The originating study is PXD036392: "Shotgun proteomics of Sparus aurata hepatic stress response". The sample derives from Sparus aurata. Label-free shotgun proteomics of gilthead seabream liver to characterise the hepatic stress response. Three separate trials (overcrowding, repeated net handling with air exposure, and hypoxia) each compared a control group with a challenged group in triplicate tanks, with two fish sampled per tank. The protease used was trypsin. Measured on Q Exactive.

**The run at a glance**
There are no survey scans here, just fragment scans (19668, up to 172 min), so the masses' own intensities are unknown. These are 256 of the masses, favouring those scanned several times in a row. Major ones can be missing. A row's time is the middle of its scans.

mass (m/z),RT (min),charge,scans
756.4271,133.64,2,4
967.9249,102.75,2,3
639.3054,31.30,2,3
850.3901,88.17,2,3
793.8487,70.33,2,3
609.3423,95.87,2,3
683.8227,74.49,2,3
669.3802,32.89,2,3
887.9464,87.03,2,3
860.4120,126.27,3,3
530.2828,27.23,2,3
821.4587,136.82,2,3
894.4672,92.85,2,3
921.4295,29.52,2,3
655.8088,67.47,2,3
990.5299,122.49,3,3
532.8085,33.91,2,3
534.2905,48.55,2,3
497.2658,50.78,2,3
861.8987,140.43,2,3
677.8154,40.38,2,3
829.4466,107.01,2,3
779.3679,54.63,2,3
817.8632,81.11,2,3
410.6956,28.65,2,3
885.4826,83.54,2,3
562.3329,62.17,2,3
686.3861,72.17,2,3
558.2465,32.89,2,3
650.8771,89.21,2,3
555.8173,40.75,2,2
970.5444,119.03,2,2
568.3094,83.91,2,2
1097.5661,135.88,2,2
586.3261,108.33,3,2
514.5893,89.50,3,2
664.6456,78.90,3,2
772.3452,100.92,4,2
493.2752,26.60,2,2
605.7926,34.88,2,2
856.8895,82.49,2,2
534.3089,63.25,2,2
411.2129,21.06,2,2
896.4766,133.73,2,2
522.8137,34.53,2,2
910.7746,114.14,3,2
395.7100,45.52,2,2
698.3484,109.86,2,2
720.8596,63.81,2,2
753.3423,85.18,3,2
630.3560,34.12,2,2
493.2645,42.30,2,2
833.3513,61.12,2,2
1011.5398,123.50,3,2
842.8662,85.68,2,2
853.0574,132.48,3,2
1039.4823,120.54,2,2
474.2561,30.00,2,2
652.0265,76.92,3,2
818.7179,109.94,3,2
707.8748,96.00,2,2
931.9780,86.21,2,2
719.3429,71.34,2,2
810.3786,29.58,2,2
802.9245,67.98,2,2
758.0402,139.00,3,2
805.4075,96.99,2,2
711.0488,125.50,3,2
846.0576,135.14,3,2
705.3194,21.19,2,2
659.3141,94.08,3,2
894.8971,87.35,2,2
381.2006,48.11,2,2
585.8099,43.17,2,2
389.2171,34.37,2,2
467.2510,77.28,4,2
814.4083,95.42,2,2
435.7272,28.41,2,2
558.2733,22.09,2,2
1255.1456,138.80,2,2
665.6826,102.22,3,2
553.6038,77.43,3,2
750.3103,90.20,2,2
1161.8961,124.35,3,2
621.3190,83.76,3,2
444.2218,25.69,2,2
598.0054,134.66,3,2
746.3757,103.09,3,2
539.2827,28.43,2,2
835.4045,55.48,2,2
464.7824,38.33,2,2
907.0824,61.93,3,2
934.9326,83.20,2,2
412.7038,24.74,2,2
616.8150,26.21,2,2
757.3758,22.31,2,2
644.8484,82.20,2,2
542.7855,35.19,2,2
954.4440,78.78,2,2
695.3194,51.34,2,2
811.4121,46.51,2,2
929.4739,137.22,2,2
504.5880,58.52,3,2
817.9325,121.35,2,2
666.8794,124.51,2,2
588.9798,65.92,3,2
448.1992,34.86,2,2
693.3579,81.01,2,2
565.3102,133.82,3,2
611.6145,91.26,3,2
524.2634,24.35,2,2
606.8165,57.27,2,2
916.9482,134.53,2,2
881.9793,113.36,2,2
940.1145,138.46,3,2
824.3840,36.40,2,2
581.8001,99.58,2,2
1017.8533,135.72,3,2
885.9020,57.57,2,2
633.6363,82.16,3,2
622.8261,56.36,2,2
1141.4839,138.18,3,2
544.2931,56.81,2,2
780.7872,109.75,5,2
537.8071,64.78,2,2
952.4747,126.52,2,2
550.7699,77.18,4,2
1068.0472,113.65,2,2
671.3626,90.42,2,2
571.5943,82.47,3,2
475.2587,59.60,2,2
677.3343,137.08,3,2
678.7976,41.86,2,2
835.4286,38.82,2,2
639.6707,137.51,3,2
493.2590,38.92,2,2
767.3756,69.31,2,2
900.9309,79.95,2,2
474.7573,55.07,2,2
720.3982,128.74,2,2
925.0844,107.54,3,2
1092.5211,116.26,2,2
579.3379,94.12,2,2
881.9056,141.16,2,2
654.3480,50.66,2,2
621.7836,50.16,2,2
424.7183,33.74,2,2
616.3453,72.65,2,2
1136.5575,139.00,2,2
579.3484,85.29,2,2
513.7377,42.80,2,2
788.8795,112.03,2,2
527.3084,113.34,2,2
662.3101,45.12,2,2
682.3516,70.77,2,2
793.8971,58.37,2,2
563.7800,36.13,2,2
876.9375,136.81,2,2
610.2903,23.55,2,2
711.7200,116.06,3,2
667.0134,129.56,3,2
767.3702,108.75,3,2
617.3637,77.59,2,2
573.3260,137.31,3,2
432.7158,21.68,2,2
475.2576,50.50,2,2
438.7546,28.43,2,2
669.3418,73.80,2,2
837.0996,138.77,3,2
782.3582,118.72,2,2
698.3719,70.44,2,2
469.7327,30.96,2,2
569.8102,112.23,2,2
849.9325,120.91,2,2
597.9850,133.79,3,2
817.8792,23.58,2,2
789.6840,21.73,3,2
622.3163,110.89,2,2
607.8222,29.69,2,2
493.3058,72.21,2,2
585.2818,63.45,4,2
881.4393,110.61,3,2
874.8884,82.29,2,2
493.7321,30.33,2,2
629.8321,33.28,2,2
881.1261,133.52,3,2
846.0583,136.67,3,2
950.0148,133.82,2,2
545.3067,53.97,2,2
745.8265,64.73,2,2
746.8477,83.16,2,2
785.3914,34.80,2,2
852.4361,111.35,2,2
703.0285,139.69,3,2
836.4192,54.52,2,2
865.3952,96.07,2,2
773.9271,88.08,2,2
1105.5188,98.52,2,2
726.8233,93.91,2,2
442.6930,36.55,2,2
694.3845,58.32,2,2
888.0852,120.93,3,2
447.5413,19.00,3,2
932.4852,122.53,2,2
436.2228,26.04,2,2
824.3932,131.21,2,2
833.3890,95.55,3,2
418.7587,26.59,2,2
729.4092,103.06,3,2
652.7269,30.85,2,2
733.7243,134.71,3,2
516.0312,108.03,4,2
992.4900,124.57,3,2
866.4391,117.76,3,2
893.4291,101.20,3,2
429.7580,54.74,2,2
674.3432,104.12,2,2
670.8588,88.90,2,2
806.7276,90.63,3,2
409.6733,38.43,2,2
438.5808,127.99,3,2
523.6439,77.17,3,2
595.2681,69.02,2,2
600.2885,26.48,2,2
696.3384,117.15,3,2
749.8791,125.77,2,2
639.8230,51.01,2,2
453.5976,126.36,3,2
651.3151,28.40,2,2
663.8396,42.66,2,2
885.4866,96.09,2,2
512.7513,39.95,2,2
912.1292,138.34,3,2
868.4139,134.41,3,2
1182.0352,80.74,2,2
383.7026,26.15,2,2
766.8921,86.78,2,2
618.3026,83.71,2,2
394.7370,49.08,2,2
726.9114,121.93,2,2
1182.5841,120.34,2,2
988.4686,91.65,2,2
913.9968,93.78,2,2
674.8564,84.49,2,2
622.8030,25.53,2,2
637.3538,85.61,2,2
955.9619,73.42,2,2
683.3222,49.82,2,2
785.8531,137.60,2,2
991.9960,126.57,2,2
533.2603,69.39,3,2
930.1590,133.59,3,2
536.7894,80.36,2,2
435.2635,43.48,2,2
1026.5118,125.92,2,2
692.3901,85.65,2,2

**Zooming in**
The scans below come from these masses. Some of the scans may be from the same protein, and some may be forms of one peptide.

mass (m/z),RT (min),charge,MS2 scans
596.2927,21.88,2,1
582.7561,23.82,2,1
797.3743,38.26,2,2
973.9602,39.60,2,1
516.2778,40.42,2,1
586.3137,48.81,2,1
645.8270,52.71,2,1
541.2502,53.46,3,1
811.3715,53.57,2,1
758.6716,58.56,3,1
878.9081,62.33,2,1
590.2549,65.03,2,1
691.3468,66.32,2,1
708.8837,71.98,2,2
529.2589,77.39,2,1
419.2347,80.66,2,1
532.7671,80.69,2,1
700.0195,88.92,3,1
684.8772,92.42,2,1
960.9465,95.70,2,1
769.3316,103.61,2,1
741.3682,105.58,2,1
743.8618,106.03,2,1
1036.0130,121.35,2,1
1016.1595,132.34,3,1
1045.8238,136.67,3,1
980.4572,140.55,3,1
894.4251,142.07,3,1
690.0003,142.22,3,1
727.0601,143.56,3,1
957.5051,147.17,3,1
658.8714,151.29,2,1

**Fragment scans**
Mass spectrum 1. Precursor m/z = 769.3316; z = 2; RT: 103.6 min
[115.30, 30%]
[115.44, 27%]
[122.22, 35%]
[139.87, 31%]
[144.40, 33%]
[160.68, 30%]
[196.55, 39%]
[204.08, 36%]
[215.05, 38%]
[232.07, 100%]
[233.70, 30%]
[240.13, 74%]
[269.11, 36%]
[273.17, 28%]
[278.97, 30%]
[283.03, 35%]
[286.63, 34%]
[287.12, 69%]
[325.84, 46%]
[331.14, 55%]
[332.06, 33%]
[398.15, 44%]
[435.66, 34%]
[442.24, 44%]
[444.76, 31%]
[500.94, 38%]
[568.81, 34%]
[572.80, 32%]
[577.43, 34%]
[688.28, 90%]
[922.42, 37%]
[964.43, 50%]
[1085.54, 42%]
Fragment matches:
mz,ion
204.08,a2
232.07,b2
269.11,y2-18
287.12,y2
331.14,b3
398.15,y3-17
688.28,y5
964.43,y7
Putative IDs:
* AC[+57.0215]VNEYLSWQHM, strong
Protein: glutathione transferase (gstt1a, A0A671X715)

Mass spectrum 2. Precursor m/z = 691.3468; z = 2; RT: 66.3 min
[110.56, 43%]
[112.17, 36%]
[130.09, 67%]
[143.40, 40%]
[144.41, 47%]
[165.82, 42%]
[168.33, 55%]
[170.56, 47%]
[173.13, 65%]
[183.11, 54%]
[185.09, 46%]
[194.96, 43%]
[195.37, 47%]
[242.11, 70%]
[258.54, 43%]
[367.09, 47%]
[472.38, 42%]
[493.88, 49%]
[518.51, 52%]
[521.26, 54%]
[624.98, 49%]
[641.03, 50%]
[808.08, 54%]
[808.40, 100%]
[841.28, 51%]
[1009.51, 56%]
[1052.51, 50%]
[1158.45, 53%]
Fragment matches:
mz,ion
130.09,y1-17
173.13,a2
183.11,b2-18
521.26,y5
808.40,y8
1052.51,y10
Putative IDs:
* VTEMISSLDSATK, strong
Protein: Serpin family A member 10 (SERPINA10, A0A671W5J0)

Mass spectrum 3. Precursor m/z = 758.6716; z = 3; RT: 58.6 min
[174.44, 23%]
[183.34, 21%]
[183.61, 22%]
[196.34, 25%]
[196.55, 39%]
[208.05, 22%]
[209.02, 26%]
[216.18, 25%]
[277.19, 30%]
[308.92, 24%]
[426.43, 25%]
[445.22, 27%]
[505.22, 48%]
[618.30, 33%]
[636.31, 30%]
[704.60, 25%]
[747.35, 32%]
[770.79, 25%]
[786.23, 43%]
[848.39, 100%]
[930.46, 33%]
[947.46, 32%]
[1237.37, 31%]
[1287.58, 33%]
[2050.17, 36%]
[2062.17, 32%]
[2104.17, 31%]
Fragment matches:
mz,ion
505.22,y4
618.30,y5
636.31,b7
747.35,y6
848.39,y7
947.46,y8
Putative IDs:
* VHSPSGALEEC[+57.0215]C[+57.0215]VTEIDQDK, strong
Protein: Filamin A (flna, A0A671TL89)

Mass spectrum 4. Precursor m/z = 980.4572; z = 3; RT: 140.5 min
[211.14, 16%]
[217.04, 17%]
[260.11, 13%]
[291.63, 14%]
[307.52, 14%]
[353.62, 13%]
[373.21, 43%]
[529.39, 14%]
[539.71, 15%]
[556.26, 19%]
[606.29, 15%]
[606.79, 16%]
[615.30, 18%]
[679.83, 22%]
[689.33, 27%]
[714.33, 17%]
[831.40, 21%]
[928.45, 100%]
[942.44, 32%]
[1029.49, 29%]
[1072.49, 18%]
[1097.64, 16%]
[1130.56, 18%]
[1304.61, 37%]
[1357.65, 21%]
Fragment matches:
mz,ion
211.14,b2
373.21,y3
556.26,int(PAAGMQ)
689.33,y6
714.33,b7
831.40,y8
928.45,y9
942.44,b9
1130.56,y11
1304.61,y13
1357.65,b14
Putative IDs:
* PLSTDEALDSLSAGFMSSTTPAAGMQPEK, strong
Protein: Calpastatin (cast, A0A671UB59)

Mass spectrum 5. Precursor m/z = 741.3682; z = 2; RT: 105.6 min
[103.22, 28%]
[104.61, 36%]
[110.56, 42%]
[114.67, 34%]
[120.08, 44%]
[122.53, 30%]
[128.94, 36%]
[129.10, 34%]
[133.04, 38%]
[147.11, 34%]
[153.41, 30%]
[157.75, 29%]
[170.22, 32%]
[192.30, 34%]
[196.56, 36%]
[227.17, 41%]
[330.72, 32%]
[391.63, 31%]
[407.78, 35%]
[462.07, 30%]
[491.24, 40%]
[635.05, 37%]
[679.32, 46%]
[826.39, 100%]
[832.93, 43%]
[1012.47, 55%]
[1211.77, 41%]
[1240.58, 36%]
Fragment matches:
mz,ion
120.08,Imm-F
129.10,y1-18
147.11,y1
227.17,b2
491.24,y4
679.32,y6
826.39,y7
1012.47,y8
Putative IDs:
* LLDQWFTSTQDK, very strong
Protein: Jagunal homolog 1b (JAGN1, A0A671YXP9)

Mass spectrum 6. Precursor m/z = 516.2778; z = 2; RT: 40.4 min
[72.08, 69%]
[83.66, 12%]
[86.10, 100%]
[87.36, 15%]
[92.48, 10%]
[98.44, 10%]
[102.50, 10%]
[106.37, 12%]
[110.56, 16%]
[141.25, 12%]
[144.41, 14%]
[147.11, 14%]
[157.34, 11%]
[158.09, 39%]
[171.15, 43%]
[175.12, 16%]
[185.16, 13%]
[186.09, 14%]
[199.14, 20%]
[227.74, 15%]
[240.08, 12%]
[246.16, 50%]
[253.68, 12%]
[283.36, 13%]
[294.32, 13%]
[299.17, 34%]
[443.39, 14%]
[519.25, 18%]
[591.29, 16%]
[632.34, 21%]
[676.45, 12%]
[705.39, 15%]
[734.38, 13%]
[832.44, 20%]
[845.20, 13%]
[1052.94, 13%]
Fragment matches:
mz,ion
86.10,Imm-L/I
158.09,a2
175.12,y1
186.09,b2
246.16,y2
299.17,b3
519.25,y5
632.34,y6
Putative IDs:
* NALTLGTDAR, very strong
Protein: Thymidine phosphorylase (TYMP, A0A671W724)

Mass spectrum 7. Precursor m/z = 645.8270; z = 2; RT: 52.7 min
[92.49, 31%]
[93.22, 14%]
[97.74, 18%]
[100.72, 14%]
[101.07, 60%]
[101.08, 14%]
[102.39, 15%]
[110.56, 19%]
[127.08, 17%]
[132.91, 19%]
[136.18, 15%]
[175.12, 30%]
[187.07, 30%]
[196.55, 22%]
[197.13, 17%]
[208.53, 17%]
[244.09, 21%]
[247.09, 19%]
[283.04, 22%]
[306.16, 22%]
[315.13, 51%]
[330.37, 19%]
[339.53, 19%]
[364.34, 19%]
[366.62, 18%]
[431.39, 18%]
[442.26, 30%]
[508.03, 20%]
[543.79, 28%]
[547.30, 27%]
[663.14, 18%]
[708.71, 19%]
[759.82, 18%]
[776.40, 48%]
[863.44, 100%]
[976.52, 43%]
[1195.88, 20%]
Fragment matches:
mz,ion
101.07,Imm-Q
175.12,y1
187.07,b2
306.16,y2
315.13,b3
543.79,y9-18^2+
547.30,y4
776.40,y6
863.44,y7
976.52,y8
Putative IDs:
* ADQISTQQLMR, very strong
Protein: EH domain-containing protein 1 (EHD1, A0A671WGY5)

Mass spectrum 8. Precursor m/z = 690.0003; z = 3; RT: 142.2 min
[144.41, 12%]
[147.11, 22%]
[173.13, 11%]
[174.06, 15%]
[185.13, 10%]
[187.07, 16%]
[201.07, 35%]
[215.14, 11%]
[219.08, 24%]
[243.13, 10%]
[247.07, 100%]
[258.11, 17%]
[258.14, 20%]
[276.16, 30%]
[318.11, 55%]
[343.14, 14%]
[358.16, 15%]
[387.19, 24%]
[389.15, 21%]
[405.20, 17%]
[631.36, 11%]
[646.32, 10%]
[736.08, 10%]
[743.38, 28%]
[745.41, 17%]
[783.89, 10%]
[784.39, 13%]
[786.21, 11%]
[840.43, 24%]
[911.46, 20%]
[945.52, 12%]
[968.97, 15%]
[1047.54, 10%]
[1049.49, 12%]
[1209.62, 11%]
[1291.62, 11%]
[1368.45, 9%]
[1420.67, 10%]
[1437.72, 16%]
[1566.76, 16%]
Fragment matches:
mz,ion
147.11,y1
185.13,int(AI)
187.07,int(DA)
215.14,int(IE-28)
219.08,a2
243.13,int(IE)
247.07,b2
258.11,int(DAA)
258.14,y2-18
276.16,y2
318.11,b3
387.19,y3-18
389.15,b4
405.20,y3
631.36,y5
646.32,y17^3+
745.41,y6
783.89,y13^2+
784.39,y13^2+ isotope
840.43,y14^2+
911.46,y16^2+
945.52,y8
968.97,y17^2+
1437.72,y12
1566.76,y13
Putative IDs:
* MDAAIEDLNQSLNLLEEK and a sodium ion in place of a proton (+21.982 Da), position not fixed by the fragments, strong
Protein: glutathione transferase (gstt1a, A0A671X715)

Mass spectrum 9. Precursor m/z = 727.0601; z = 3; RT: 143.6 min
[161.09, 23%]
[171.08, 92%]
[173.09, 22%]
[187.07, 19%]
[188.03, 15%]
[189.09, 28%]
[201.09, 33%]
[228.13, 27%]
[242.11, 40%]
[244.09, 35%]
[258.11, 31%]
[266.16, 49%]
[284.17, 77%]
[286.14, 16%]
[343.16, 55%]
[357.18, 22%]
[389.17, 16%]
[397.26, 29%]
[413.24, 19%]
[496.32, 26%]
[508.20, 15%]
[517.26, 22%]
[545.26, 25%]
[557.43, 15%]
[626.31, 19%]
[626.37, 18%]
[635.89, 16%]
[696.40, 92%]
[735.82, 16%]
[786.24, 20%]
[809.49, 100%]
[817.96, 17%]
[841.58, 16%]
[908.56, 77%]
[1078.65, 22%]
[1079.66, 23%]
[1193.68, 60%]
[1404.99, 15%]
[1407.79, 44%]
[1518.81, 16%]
Fragment matches:
mz,ion
161.09,a2
171.08,b2-18
173.09,int(AE-28)
187.07,int(EG)
189.09,b2
201.09,int(AE)
228.13,int(VQ)
242.11,b3-18
244.09,int(QD)
258.11,int(AEG)
266.16,y2-18
284.17,y2
286.14,int(EGV)
343.16,int(VQD)
357.18,int(AEGV)
389.17,b4
397.26,y3
413.24,int(VLAE)
496.32,y4
517.26,a6
545.26,b6
626.31,b7-18
696.40,y6
809.49,y7
817.96,y15^2+
908.56,y8
1078.65,y10
1079.66,y10 isotope
1193.68,y11
1407.79,y13
1518.81,y14-17
Putative IDs:
* TSAEGVVQDVDGLVLAEVLHK, very strong
Protein: Thymidine phosphorylase (TYMP, A0A671W724)

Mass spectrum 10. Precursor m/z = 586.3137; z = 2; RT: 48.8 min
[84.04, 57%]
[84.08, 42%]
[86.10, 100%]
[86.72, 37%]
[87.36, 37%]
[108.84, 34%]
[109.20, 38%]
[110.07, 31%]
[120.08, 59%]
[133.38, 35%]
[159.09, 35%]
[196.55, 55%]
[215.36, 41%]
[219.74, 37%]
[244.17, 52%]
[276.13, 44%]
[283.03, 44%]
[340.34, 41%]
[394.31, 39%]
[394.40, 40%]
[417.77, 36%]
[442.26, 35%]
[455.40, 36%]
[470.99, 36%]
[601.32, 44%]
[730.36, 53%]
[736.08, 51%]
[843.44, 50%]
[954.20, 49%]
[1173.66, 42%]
Fragment matches:
mz,ion
84.04,Imm-E-18
84.08,Imm-K-17
86.10,Imm-L/I
244.17,y2
442.26,b4
601.32,y5
730.36,y6
843.44,y7
Putative IDs:
* VTQIELDEPK, strong
Protein: Pdgfa associated protein 1b (PDAP1, A0A671WAJ4)

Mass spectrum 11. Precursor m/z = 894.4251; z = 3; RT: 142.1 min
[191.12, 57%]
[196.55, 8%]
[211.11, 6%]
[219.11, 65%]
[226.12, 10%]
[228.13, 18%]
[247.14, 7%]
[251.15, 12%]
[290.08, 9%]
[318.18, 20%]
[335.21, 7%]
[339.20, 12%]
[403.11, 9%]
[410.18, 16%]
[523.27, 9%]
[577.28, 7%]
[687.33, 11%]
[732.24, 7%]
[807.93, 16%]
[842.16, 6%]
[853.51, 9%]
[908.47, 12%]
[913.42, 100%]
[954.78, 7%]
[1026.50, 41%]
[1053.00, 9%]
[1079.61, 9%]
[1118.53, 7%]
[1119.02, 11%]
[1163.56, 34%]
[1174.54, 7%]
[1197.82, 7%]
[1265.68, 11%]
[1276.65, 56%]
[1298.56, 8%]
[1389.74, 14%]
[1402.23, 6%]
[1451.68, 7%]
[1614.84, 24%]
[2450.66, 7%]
Fragment matches:
mz,ion
191.12,a2
219.11,b2
226.12,int(PQ)
228.13,int(VQ)
247.14,int(FV)
251.15,int(LH)
290.08,int(C[+57.0215]E)
318.18,b3
339.20,int(PQI)
577.28,b5
687.33,y5
807.93,y13^2+
908.47,y15^2+
913.42,y7
1026.50,y8
1053.00,y17^2+
1118.53,y18^2+
1163.56,y9
1276.65,y10
1389.74,y11
1614.84,y13
Putative IDs:
* AFVQMC[+57.0215]ESNPQILHLPEMSFFR, very strong
Protein: ST13 Hsp70 interacting protein (st13, A0A671VZD4)

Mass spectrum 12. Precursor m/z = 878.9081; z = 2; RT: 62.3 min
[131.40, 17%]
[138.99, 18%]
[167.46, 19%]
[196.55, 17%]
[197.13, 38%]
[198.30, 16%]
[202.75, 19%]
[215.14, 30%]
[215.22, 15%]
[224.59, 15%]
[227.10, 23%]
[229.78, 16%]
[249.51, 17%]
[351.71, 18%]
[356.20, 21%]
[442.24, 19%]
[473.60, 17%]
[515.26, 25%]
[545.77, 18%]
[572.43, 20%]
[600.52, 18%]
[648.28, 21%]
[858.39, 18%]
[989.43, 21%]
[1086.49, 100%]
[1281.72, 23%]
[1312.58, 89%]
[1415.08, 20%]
Fragment matches:
mz,ion
197.13,b2-18
215.14,b2
227.10,int(PE)
515.26,y4
648.28,y11-17^2+
858.39,y7
989.43,y8
1086.49,y9
1312.58,y11
Putative IDs:
* LTETPEPMDVENPER, strong
Protein: Signal transducer and activator of transcription (STAT1, A0A671XHP9)

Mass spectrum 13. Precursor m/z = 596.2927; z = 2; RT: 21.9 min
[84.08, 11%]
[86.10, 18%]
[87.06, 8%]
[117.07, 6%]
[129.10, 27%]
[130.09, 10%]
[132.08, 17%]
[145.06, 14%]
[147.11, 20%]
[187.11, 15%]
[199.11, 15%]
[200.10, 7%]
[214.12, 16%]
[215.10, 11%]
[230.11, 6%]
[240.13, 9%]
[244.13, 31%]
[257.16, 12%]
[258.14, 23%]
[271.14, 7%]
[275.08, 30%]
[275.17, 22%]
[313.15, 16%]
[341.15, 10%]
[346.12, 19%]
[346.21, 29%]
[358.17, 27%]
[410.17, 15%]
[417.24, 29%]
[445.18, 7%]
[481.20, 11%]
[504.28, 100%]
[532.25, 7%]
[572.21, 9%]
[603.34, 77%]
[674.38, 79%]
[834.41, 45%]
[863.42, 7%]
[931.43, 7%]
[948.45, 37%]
Fragment matches:
mz,ion
84.08,Imm-K-17
87.06,Imm-N
117.07,a2
129.10,y1-18
130.09,y1-17
145.06,b2
147.11,y1
187.11,int(VS)
200.10,int(AQ)
214.12,int(VN)
230.11,int(SAA)
244.13,b3
257.16,y2-18
258.14,y2-17
271.14,int(GVN)
275.08,int(NC[+57.0215])
275.17,y2
341.15,b4-17
346.12,int(NC[+57.0215]A)
346.21,y3
358.17,b4
417.24,y4
445.18,int(VNC[+57.0215]A)
504.28,y5
572.21,b6-17
603.34,y6
674.38,y7
834.41,y8
931.43,y9-17
948.45,y9
Putative IDs:
* SGVNC[+57.0215]AVSAAQK, very strong
Protein: Large ribosomal subunit protein uL6 (RPL9, A0A671TGX5)

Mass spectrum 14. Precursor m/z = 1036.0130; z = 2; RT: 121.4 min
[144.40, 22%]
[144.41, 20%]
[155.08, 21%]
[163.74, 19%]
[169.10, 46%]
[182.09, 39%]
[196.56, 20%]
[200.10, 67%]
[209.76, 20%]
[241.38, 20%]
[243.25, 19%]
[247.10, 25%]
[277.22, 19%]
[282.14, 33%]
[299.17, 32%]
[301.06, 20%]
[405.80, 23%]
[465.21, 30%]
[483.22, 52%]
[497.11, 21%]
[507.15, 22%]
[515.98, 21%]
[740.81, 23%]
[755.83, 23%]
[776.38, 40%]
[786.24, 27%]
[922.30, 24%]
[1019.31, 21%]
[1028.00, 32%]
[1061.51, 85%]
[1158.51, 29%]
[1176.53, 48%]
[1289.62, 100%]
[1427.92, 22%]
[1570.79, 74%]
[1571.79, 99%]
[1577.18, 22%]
Fragment matches:
mz,ion
169.10,int(PA)
182.09,b2-18
200.10,b2
282.14,b3-17
299.17,b3
483.22,b5-18
776.38,y6
1061.51,y9
1158.51,y10-18
1176.53,y10
1289.62,y11
1570.79,y14
1571.79,y14 isotope
Putative IDs:
* QAVSDPAILDGLDLTEEER, strong
Protein: Eukaryotic translation initiation factor 2 subunit 1 (EIF2S1, A0A671U9T7)

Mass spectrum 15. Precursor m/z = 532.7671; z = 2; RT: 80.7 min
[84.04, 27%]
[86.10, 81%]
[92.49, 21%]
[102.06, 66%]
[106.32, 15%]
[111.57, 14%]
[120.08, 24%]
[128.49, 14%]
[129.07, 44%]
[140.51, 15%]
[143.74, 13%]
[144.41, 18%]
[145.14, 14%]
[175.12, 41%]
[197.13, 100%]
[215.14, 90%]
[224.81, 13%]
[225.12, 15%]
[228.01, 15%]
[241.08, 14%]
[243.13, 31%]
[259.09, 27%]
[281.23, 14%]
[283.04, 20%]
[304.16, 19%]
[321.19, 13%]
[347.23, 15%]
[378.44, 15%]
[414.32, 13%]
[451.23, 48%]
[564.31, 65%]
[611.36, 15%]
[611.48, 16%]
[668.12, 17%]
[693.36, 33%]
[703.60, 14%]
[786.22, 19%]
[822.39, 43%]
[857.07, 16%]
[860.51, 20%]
Fragment matches:
mz,ion
84.04,Imm-E-18
86.10,Imm-L/I
102.06,a1
120.08,Imm-F
175.12,y1
215.14,a2
225.12,b2-18
241.08,int(EE-18)
243.13,b2
259.09,int(EE)
304.16,y2
451.23,y3
564.31,y4
693.36,y5
822.39,y6
Putative IDs:
* EIEELFER, very strong
Protein: Dehydrogenase/reductase (SDR family) member 1 (DHRS1, A0A671XF69)

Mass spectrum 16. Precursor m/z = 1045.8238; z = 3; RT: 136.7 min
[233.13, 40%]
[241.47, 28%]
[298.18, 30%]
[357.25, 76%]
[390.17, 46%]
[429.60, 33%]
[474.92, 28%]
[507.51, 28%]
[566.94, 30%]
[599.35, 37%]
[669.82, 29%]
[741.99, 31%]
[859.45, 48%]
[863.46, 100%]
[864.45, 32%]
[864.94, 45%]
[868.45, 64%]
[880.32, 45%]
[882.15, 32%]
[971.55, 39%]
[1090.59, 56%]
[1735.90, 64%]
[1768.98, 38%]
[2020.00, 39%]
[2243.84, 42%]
Fragment matches:
mz,ion
357.25,y3
390.17,int(PYE)
599.35,y6
859.45,y16-18^2+
863.46,y8
868.45,y16^2+
880.32,b8-18
1090.59,y10
1735.90,y16
Putative IDs:
* DGSC[+57.0215]SVEYIPYEPGTYNLNITYGGQPIK, weak
Protein: Filamin A (flna, A0A671TL89), if the peptide is right

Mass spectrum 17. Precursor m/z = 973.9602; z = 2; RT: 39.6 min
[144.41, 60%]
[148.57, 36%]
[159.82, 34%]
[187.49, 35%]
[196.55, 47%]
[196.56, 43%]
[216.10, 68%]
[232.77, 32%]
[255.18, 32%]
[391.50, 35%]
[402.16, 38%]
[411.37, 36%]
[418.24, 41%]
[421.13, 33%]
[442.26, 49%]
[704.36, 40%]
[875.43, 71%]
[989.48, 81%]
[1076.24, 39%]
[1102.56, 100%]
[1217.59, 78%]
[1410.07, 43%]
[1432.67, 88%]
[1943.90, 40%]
Fragment matches:
mz,ion
216.10,b2
402.16,b4
418.24,y4
704.36,y7
875.43,y9
989.48,y10
1102.56,y11
1217.59,y12
1432.67,y14
Putative IDs:
* SQGELSQDLNGNSQAAATR, very strong
Protein: Signal transducer and activator of transcription (STAT3, A0A671XUB0)

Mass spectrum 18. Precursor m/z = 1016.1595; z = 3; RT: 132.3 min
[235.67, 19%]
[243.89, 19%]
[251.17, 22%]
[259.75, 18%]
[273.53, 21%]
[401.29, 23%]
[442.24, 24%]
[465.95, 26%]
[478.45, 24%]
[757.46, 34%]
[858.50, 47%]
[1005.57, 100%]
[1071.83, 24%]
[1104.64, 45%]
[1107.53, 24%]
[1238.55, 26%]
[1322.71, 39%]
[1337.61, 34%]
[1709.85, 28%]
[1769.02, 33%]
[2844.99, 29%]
Fragment matches:
mz,ion
401.29,y3
757.46,y7
858.50,y8
1005.57,y9
1104.64,y10
1238.55,b12
1322.71,y12
1337.61,b13
1709.85,y16
Putative IDs:
* ETPGHTDGC[+57.0215]VALVSGDQSMVFTGDALLIR, strong
Protein: Persulfide dioxygenase ETHE1, mitochondrial (ETHE1, A0A671Y3J4)

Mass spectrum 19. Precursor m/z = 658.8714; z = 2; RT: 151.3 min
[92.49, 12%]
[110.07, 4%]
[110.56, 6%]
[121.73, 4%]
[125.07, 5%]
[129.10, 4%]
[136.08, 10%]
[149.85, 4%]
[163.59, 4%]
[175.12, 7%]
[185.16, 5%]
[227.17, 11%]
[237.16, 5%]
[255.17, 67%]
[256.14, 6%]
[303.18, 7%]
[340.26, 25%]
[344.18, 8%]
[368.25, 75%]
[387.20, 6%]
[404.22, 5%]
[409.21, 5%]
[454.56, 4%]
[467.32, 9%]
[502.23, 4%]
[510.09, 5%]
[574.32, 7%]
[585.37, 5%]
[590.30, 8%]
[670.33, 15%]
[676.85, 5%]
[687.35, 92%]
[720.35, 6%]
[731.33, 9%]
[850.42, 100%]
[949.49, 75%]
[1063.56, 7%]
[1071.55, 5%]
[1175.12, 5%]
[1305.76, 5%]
Fragment matches:
mz,ion
136.08,Imm-Y
175.12,y1
227.17,a2
237.16,b2-18
255.17,b2
303.18,y2
340.26,a3
344.18,y5^2+
368.25,b3
387.20,y3-17
404.22,y3
467.32,b4
590.30,y4
670.33,y5-17
687.35,y5
850.42,y6
949.49,y7
Putative IDs:
* [+27.9949]-LLIVYPWTQR, strong
Protein: Ba1 globin, like (HBE1, A0A671UR14)

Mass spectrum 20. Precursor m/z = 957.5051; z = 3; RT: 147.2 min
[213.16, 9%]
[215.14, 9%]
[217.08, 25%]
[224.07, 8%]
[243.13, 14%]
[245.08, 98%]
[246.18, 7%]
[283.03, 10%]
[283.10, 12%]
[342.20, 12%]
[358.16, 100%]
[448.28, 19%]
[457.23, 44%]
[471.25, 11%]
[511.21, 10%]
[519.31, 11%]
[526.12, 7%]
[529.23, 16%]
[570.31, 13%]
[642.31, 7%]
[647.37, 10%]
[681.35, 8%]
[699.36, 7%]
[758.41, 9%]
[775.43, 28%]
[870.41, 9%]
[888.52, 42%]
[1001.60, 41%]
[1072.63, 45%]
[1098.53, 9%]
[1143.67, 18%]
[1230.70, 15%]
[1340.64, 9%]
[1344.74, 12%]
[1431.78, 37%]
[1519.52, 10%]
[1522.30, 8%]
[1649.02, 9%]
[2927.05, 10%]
Fragment matches:
mz,ion
213.16,int(LV)
215.14,int(EL-28)
217.08,a2
243.13,int(EL)
245.08,b2
246.18,y2
342.20,int(ELV)
358.16,b3
448.28,y4
457.23,b4
471.25,int(DIEL)
519.31,y5
570.31,b5
647.37,y6
681.35,b6-18
699.36,b6
758.41,y7-17
775.43,y7
870.41,b8
888.52,y8
1001.60,y9
1072.63,y10
1098.53,b10
1143.67,y11
1230.70,y12
1344.74,y13
1431.78,y14
Putative IDs:
* DELVLEGNDIELVSNSAALIQQATTVK, very strong
Protein: Large ribosomal subunit protein uL6 (RPL9, A0A671TGX5)

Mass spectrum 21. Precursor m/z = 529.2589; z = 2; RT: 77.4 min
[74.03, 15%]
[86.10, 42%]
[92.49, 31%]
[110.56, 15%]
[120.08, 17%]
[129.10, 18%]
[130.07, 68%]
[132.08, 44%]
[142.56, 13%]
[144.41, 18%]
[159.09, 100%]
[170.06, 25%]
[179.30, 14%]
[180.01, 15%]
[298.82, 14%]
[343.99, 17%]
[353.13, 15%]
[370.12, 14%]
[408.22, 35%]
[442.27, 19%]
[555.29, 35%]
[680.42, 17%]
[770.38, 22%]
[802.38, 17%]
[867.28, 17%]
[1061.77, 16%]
Fragment matches:
mz,ion
120.08,Imm-F
129.10,y1-18
159.09,Imm-W
408.22,y4
555.29,y5
770.38,y8
Putative IDs:
* WTGSAFGGFK, strong
Protein: Alcohol dehydrogenase 1-like (LOC115566408, A0A671WYC0)

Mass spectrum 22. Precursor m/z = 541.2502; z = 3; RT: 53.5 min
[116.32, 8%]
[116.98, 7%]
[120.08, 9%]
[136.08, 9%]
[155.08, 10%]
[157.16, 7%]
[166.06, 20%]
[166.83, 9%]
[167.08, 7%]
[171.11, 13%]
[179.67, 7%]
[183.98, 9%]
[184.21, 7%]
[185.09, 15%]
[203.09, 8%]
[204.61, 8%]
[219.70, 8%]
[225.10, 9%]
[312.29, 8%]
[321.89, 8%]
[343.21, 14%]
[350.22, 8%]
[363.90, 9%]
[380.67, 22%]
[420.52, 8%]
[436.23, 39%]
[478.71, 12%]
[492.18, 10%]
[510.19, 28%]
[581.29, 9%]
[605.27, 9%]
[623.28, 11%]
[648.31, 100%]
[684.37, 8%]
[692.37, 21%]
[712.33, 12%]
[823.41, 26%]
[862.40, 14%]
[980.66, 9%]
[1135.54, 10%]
Fragment matches:
mz,ion
120.08,Imm-F
166.06,b1
225.10,a2
350.22,int(IHV)
380.67,b6^2+
436.23,y3
478.71,b8-18^2+
492.18,b4-18
510.19,b4
605.27,b5-18
623.28,b5
648.31,y5
862.40,y7
Putative IDs:
* [+27.9949]-HSEQIHVDPDNFR, strong
Protein: Ba1 globin, like (HBE1, A0A671UR14)

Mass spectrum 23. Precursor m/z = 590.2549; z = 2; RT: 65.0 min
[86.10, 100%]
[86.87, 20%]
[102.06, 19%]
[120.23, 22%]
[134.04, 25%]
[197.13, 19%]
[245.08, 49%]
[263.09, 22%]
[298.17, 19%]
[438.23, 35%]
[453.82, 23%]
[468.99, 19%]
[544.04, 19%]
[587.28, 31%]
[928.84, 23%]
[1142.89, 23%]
Fragment matches:
mz,ion
86.10,Imm-L/I
102.06,Imm-E
134.04,y1
197.13,b2
245.08,y2-18
263.09,y2
298.17,b3
438.23,b5-18
587.28,b6
Putative IDs:
* PVTSAMIGC[+57.0215]ED, very strong
Protein: Hemopexin (hpxb, A0A671UBA2)

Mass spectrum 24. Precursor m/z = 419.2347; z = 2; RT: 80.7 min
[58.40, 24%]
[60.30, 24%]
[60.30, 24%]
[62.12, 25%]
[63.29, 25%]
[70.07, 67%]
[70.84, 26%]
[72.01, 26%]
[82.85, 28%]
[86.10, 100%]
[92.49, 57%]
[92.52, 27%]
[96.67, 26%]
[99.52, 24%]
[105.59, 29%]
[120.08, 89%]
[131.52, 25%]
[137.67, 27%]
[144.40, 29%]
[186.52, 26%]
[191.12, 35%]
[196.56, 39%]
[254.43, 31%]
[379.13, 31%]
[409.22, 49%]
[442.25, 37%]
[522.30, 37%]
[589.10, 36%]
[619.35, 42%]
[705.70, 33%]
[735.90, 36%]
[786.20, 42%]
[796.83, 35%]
Fragment matches:
mz,ion
70.07,Imm-P
86.10,Imm-L/I
120.08,Imm-F
191.12,a2
409.22,y3
522.30,y4
619.35,y5
Putative IDs:
* AFPIFSR, very strong
Protein: Aminopeptidase like 1 (NPEPL1, A0A671YI76)

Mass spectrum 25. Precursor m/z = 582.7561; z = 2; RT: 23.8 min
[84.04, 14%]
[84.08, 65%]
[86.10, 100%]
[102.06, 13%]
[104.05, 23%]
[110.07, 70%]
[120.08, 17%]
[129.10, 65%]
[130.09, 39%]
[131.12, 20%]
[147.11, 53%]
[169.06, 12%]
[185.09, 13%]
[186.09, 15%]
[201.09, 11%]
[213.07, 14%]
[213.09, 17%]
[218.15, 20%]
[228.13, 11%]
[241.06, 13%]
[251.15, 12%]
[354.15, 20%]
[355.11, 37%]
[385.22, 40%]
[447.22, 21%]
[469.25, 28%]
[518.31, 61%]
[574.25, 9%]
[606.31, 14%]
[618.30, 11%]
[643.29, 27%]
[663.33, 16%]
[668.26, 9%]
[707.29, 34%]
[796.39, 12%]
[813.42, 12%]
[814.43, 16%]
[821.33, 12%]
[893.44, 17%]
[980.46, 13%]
Fragment matches:
mz,ion
84.08,Imm-K-17
110.07,Imm-H
120.08,Imm-F
129.10,y1-18
130.09,y1-17
147.11,y1
186.09,int(GAG)
213.07,a2
241.06,b2
355.11,b3
469.25,y5
606.31,y6
663.33,y7
Putative IDs:
* C[+39.9949]PNFGHGAGHK, moderate
Protein: Hemopexin (hpxb, A0A671UBA2), if the peptide is right

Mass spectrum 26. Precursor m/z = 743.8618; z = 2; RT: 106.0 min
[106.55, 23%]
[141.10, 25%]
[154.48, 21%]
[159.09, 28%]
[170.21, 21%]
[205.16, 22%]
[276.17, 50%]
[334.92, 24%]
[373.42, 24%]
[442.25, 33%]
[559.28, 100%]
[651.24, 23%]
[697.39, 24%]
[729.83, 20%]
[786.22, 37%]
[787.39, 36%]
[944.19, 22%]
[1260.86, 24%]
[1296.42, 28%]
Fragment matches:
mz,ion
159.09,Imm-W
276.17,y2
559.28,y5
787.39,y7
Putative IDs:
* LWDDGIIDPADTR, strong
Protein: Methylcrotonoyl-CoA carboxylase beta chain, mitochondrial (MCCC2, A0A671XJV2)

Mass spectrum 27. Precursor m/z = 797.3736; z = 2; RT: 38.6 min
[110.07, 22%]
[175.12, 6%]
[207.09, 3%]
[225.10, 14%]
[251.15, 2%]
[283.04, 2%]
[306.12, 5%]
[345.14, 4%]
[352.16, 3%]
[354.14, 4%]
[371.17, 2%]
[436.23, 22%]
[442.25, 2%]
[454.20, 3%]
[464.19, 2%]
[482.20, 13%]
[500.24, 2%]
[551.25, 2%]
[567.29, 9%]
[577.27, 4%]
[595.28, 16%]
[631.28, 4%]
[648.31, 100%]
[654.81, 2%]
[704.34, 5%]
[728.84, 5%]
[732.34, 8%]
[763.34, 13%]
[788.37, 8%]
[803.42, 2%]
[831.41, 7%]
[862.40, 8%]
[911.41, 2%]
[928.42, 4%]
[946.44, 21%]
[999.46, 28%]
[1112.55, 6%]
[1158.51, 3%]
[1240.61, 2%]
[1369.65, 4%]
Relative to scan 22, the neutral mass is about 28.00 Da lighter. Recurring here: scan 22's y3, y5 and y7. Shifted by that mass: scan 22's b4 to 482.20, b5 to 595.28.
Fragment matches:
mz,ion
110.07,Imm-H
175.12,y1
207.09,b2-18
225.10,b2
251.15,int(IH)
345.14,int(SEQ)
352.16,int(HVD)
354.14,b3
436.23,y3
454.20,a4
464.19,b4-18
482.20,b4
500.24,y8^2+
551.25,y4
567.29,a5
577.27,b5-18
595.28,b5
631.28,y5-17
648.31,y5
704.34,a6
728.84,y12^2+
732.34,b6
763.34,y6
788.37,precursor-18^2+
803.42,a7
831.41,b7
862.40,y7
928.42,b8-18
946.44,b8
999.46,y8
1112.55,y9
1158.51,b10
1240.61,y10
1369.65,y11
Putative IDs:
* HSEQIHVDPDNFR, very strong
Protein: Ba1 globin, like (HBE1, A0A671UR14)

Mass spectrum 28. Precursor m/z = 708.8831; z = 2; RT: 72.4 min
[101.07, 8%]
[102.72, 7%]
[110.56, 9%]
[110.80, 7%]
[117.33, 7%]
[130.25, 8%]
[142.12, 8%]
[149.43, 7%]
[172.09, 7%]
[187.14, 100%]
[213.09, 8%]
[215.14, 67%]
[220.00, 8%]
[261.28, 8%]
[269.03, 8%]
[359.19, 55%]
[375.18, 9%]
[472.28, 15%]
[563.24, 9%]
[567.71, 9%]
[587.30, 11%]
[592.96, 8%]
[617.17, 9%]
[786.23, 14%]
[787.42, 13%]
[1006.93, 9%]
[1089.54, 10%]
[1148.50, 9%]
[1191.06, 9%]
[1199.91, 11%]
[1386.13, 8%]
Fragment matches:
mz,ion
101.07,Imm-Q
187.14,a2
213.09,int(PD)
215.14,b2
359.19,y3
472.28,y4
587.30,y5
787.42,y7
1089.54,y10
Putative IDs:
* TILSSQTVDIPDK, very strong
Protein: Large ribosomal subunit protein uL6 (RPL9, A0A671TGX5)

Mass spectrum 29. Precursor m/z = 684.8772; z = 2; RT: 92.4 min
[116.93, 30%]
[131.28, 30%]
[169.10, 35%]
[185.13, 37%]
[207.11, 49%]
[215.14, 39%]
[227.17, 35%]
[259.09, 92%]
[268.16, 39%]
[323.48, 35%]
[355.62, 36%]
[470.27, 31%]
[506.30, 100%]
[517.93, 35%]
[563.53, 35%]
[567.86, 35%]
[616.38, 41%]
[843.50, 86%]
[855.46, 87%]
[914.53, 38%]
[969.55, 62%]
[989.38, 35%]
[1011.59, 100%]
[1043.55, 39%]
Fragment matches:
mz,ion
259.09,b2
268.16,int(VPA)
506.30,y11^2+
616.38,y6
843.50,y9
914.53,y10
1011.59,y11
Putative IDs:
* EEVPAGGILTGIGR, strong
Protein: Methylcrotonoyl-CoA carboxylase beta chain, mitochondrial (MCCC2, A0A671XJV2)

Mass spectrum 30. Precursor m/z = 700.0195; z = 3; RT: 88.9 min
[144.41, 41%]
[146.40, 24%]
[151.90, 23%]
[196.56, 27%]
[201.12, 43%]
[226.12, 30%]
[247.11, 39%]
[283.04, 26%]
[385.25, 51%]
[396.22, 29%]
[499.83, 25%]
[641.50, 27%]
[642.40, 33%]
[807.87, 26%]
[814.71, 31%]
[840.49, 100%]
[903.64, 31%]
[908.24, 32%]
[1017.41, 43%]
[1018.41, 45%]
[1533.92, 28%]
Fragment matches:
mz,ion
385.25,y3
642.40,y6
807.87,b14^2+
840.49,y8
1017.41,b8
1018.41,b8 isotope
Putative IDs:
* EEHETYLDLQPTTGVPIR, strong
Protein: Scavenger receptor class B, member 2a (scarb2a, A0A671U7Z2)

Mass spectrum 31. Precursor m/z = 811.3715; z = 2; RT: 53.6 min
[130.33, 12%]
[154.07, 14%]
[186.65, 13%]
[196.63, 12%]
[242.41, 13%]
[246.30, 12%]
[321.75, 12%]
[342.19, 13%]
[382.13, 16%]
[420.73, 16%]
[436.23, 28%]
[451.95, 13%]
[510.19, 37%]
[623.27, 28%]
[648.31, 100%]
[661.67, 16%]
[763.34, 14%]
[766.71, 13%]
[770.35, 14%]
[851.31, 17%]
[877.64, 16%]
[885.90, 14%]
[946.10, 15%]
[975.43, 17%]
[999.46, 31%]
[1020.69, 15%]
Same neutral mass as scan 22, in a different charge state and at about the same time. Shared peaks include scan 22's b4, b5, y3 and y5.
Fragment matches:
mz,ion
382.13,b3
436.23,y3
510.19,b4
623.27,b5
648.31,y5
763.34,y6
999.46,y8
Putative IDs:
* [+27.9949]-HSEQIHVDPDNFR, strong
Protein: Ba1 globin, like (HBE1, A0A671UR14)

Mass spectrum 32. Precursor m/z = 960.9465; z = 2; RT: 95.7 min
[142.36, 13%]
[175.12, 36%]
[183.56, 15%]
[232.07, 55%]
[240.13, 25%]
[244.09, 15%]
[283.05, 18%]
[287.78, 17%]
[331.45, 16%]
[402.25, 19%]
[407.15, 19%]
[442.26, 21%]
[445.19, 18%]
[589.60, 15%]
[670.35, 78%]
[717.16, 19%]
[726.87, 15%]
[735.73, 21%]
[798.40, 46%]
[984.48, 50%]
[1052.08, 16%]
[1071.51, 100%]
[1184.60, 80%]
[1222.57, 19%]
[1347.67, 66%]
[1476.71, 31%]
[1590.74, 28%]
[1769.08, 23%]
Compared with scan 1, the neutral mass is about 383.23 Da heavier. Shared peaks include scan 1's b2. Moved by the same mass: scan 1's y2 to 670.35 (y5 here), y5 to 1071.51 (y8 here), y7 to 1347.67 (y10 here).
Fragment matches:
mz,ion
175.12,y1
232.07,b2
244.09,int(NE)
402.25,y3
407.15,int(NEY)
445.19,b4
670.35,y5
798.40,y6
984.48,y7
1071.51,y8
1184.60,y9
1347.67,y10
1476.71,y11
1590.74,y12
Putative IDs:
* AC[+57.0215]VNEYLSWQHMNLR, very strong
Protein: glutathione transferase (gstt1a, A0A671X715)

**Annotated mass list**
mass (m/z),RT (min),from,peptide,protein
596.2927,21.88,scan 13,SGVNC[+57.0215]AVSAAQK,RPL9
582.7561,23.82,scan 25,C[+39.9949]PNFGHGAGHK (uncertain),"hpxb, if the peptide is right"
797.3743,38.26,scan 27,HSEQIHVDPDNFR,HBE1
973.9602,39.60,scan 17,SQGELSQDLNGNSQAAATR,STAT3
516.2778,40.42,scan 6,NALTLGTDAR,TYMP
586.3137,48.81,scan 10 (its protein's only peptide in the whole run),VTQIELDEPK,PDAP1 (rests on one peptide)
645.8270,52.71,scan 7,ADQISTQQLMR,EHD1
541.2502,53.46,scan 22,[+27.9949]-HSEQIHVDPDNFR,HBE1
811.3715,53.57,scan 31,[+27.9949]-HSEQIHVDPDNFR,HBE1
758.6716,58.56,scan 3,VHSPSGALEEC[+57.0215]C[+57.0215]VTEIDQDK,flna
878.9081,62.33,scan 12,LTETPEPMDVENPER,STAT1
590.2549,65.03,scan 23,PVTSAMIGC[+57.0215]ED,hpxb
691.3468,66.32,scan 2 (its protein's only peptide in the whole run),VTEMISSLDSATK,SERPINA10 (rests on one peptide)
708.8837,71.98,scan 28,TILSSQTVDIPDK,RPL9
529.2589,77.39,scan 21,WTGSAFGGFK,Alcohol dehydrogenase 1-like (A0A671WYC0)
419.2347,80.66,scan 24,AFPIFSR,NPEPL1
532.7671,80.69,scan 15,EIEELFER,DHRS1
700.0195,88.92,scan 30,EEHETYLDLQPTTGVPIR,scarb2a
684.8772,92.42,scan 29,EEVPAGGILTGIGR,MCCC2
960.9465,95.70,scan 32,AC[+57.0215]VNEYLSWQHMNLR,gstt1a
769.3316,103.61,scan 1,AC[+57.0215]VNEYLSWQHM,gstt1a
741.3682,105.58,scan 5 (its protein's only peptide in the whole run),LLDQWFTSTQDK,JAGN1 (rests on one peptide)
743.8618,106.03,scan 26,LWDDGIIDPADTR,MCCC2
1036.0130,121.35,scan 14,QAVSDPAILDGLDLTEEER,EIF2S1
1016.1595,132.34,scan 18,ETPGHTDGC[+57.0215]VALVSGDQSMVFTGDALLIR,ETHE1
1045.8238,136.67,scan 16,DGSC[+57.0215]SVEYIPYEPGTYNLNITYGGQPIK (uncertain),"flna, if the peptide is right"
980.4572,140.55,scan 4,PLSTDEALDSLSAGFMSSTTPAAGMQPEK,cast
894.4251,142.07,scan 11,AFVQMC[+57.0215]ESNPQILHLPEMSFFR,st13
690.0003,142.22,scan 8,MDAAIEDLNQSLNLLEEK with a sodium ion in place of a proton (+21.982 Da) (unlocalised),gstt1a
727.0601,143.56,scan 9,TSAEGVVQDVDGLVLAEVLHK,TYMP
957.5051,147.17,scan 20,DELVLEGNDIELVSNSAALIQQATTVK,RPL9
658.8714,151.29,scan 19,[+27.9949]-LLIVYPWTQR,HBE1

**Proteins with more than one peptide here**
- Scans 1, 8 and 32: 3 peptides of glutathione transferase (gstt1a, A0A671X715). These scans cover residues 133-147 and 173-190 of its 282 residues.
- Scans 6 and 9: 2 peptides of Thymidine phosphorylase (TYMP, A0A671W724). These scans cover residues 384-404 and 458-467 of its 483 residues.
- Scans 13, 20 and 28: 3 peptides of Large ribosomal subunit protein uL6 (RPL9, A0A671TGX5). These scans cover residues 3-15 and 145-183 of its 207 residues.
- Scans 19, 22, 27 and 31: 2 peptides of Ba1 globin, like (HBE1, A0A671UR14). These scans cover residues 56-65 and 117-129 of its 172 residues.
- Scans 26 and 29: 2 peptides of Methylcrotonoyl-CoA carboxylase beta chain, mitochondrial (MCCC2, A0A671XJV2). These scans cover residues 113-126 and 527-539 of its 564 residues.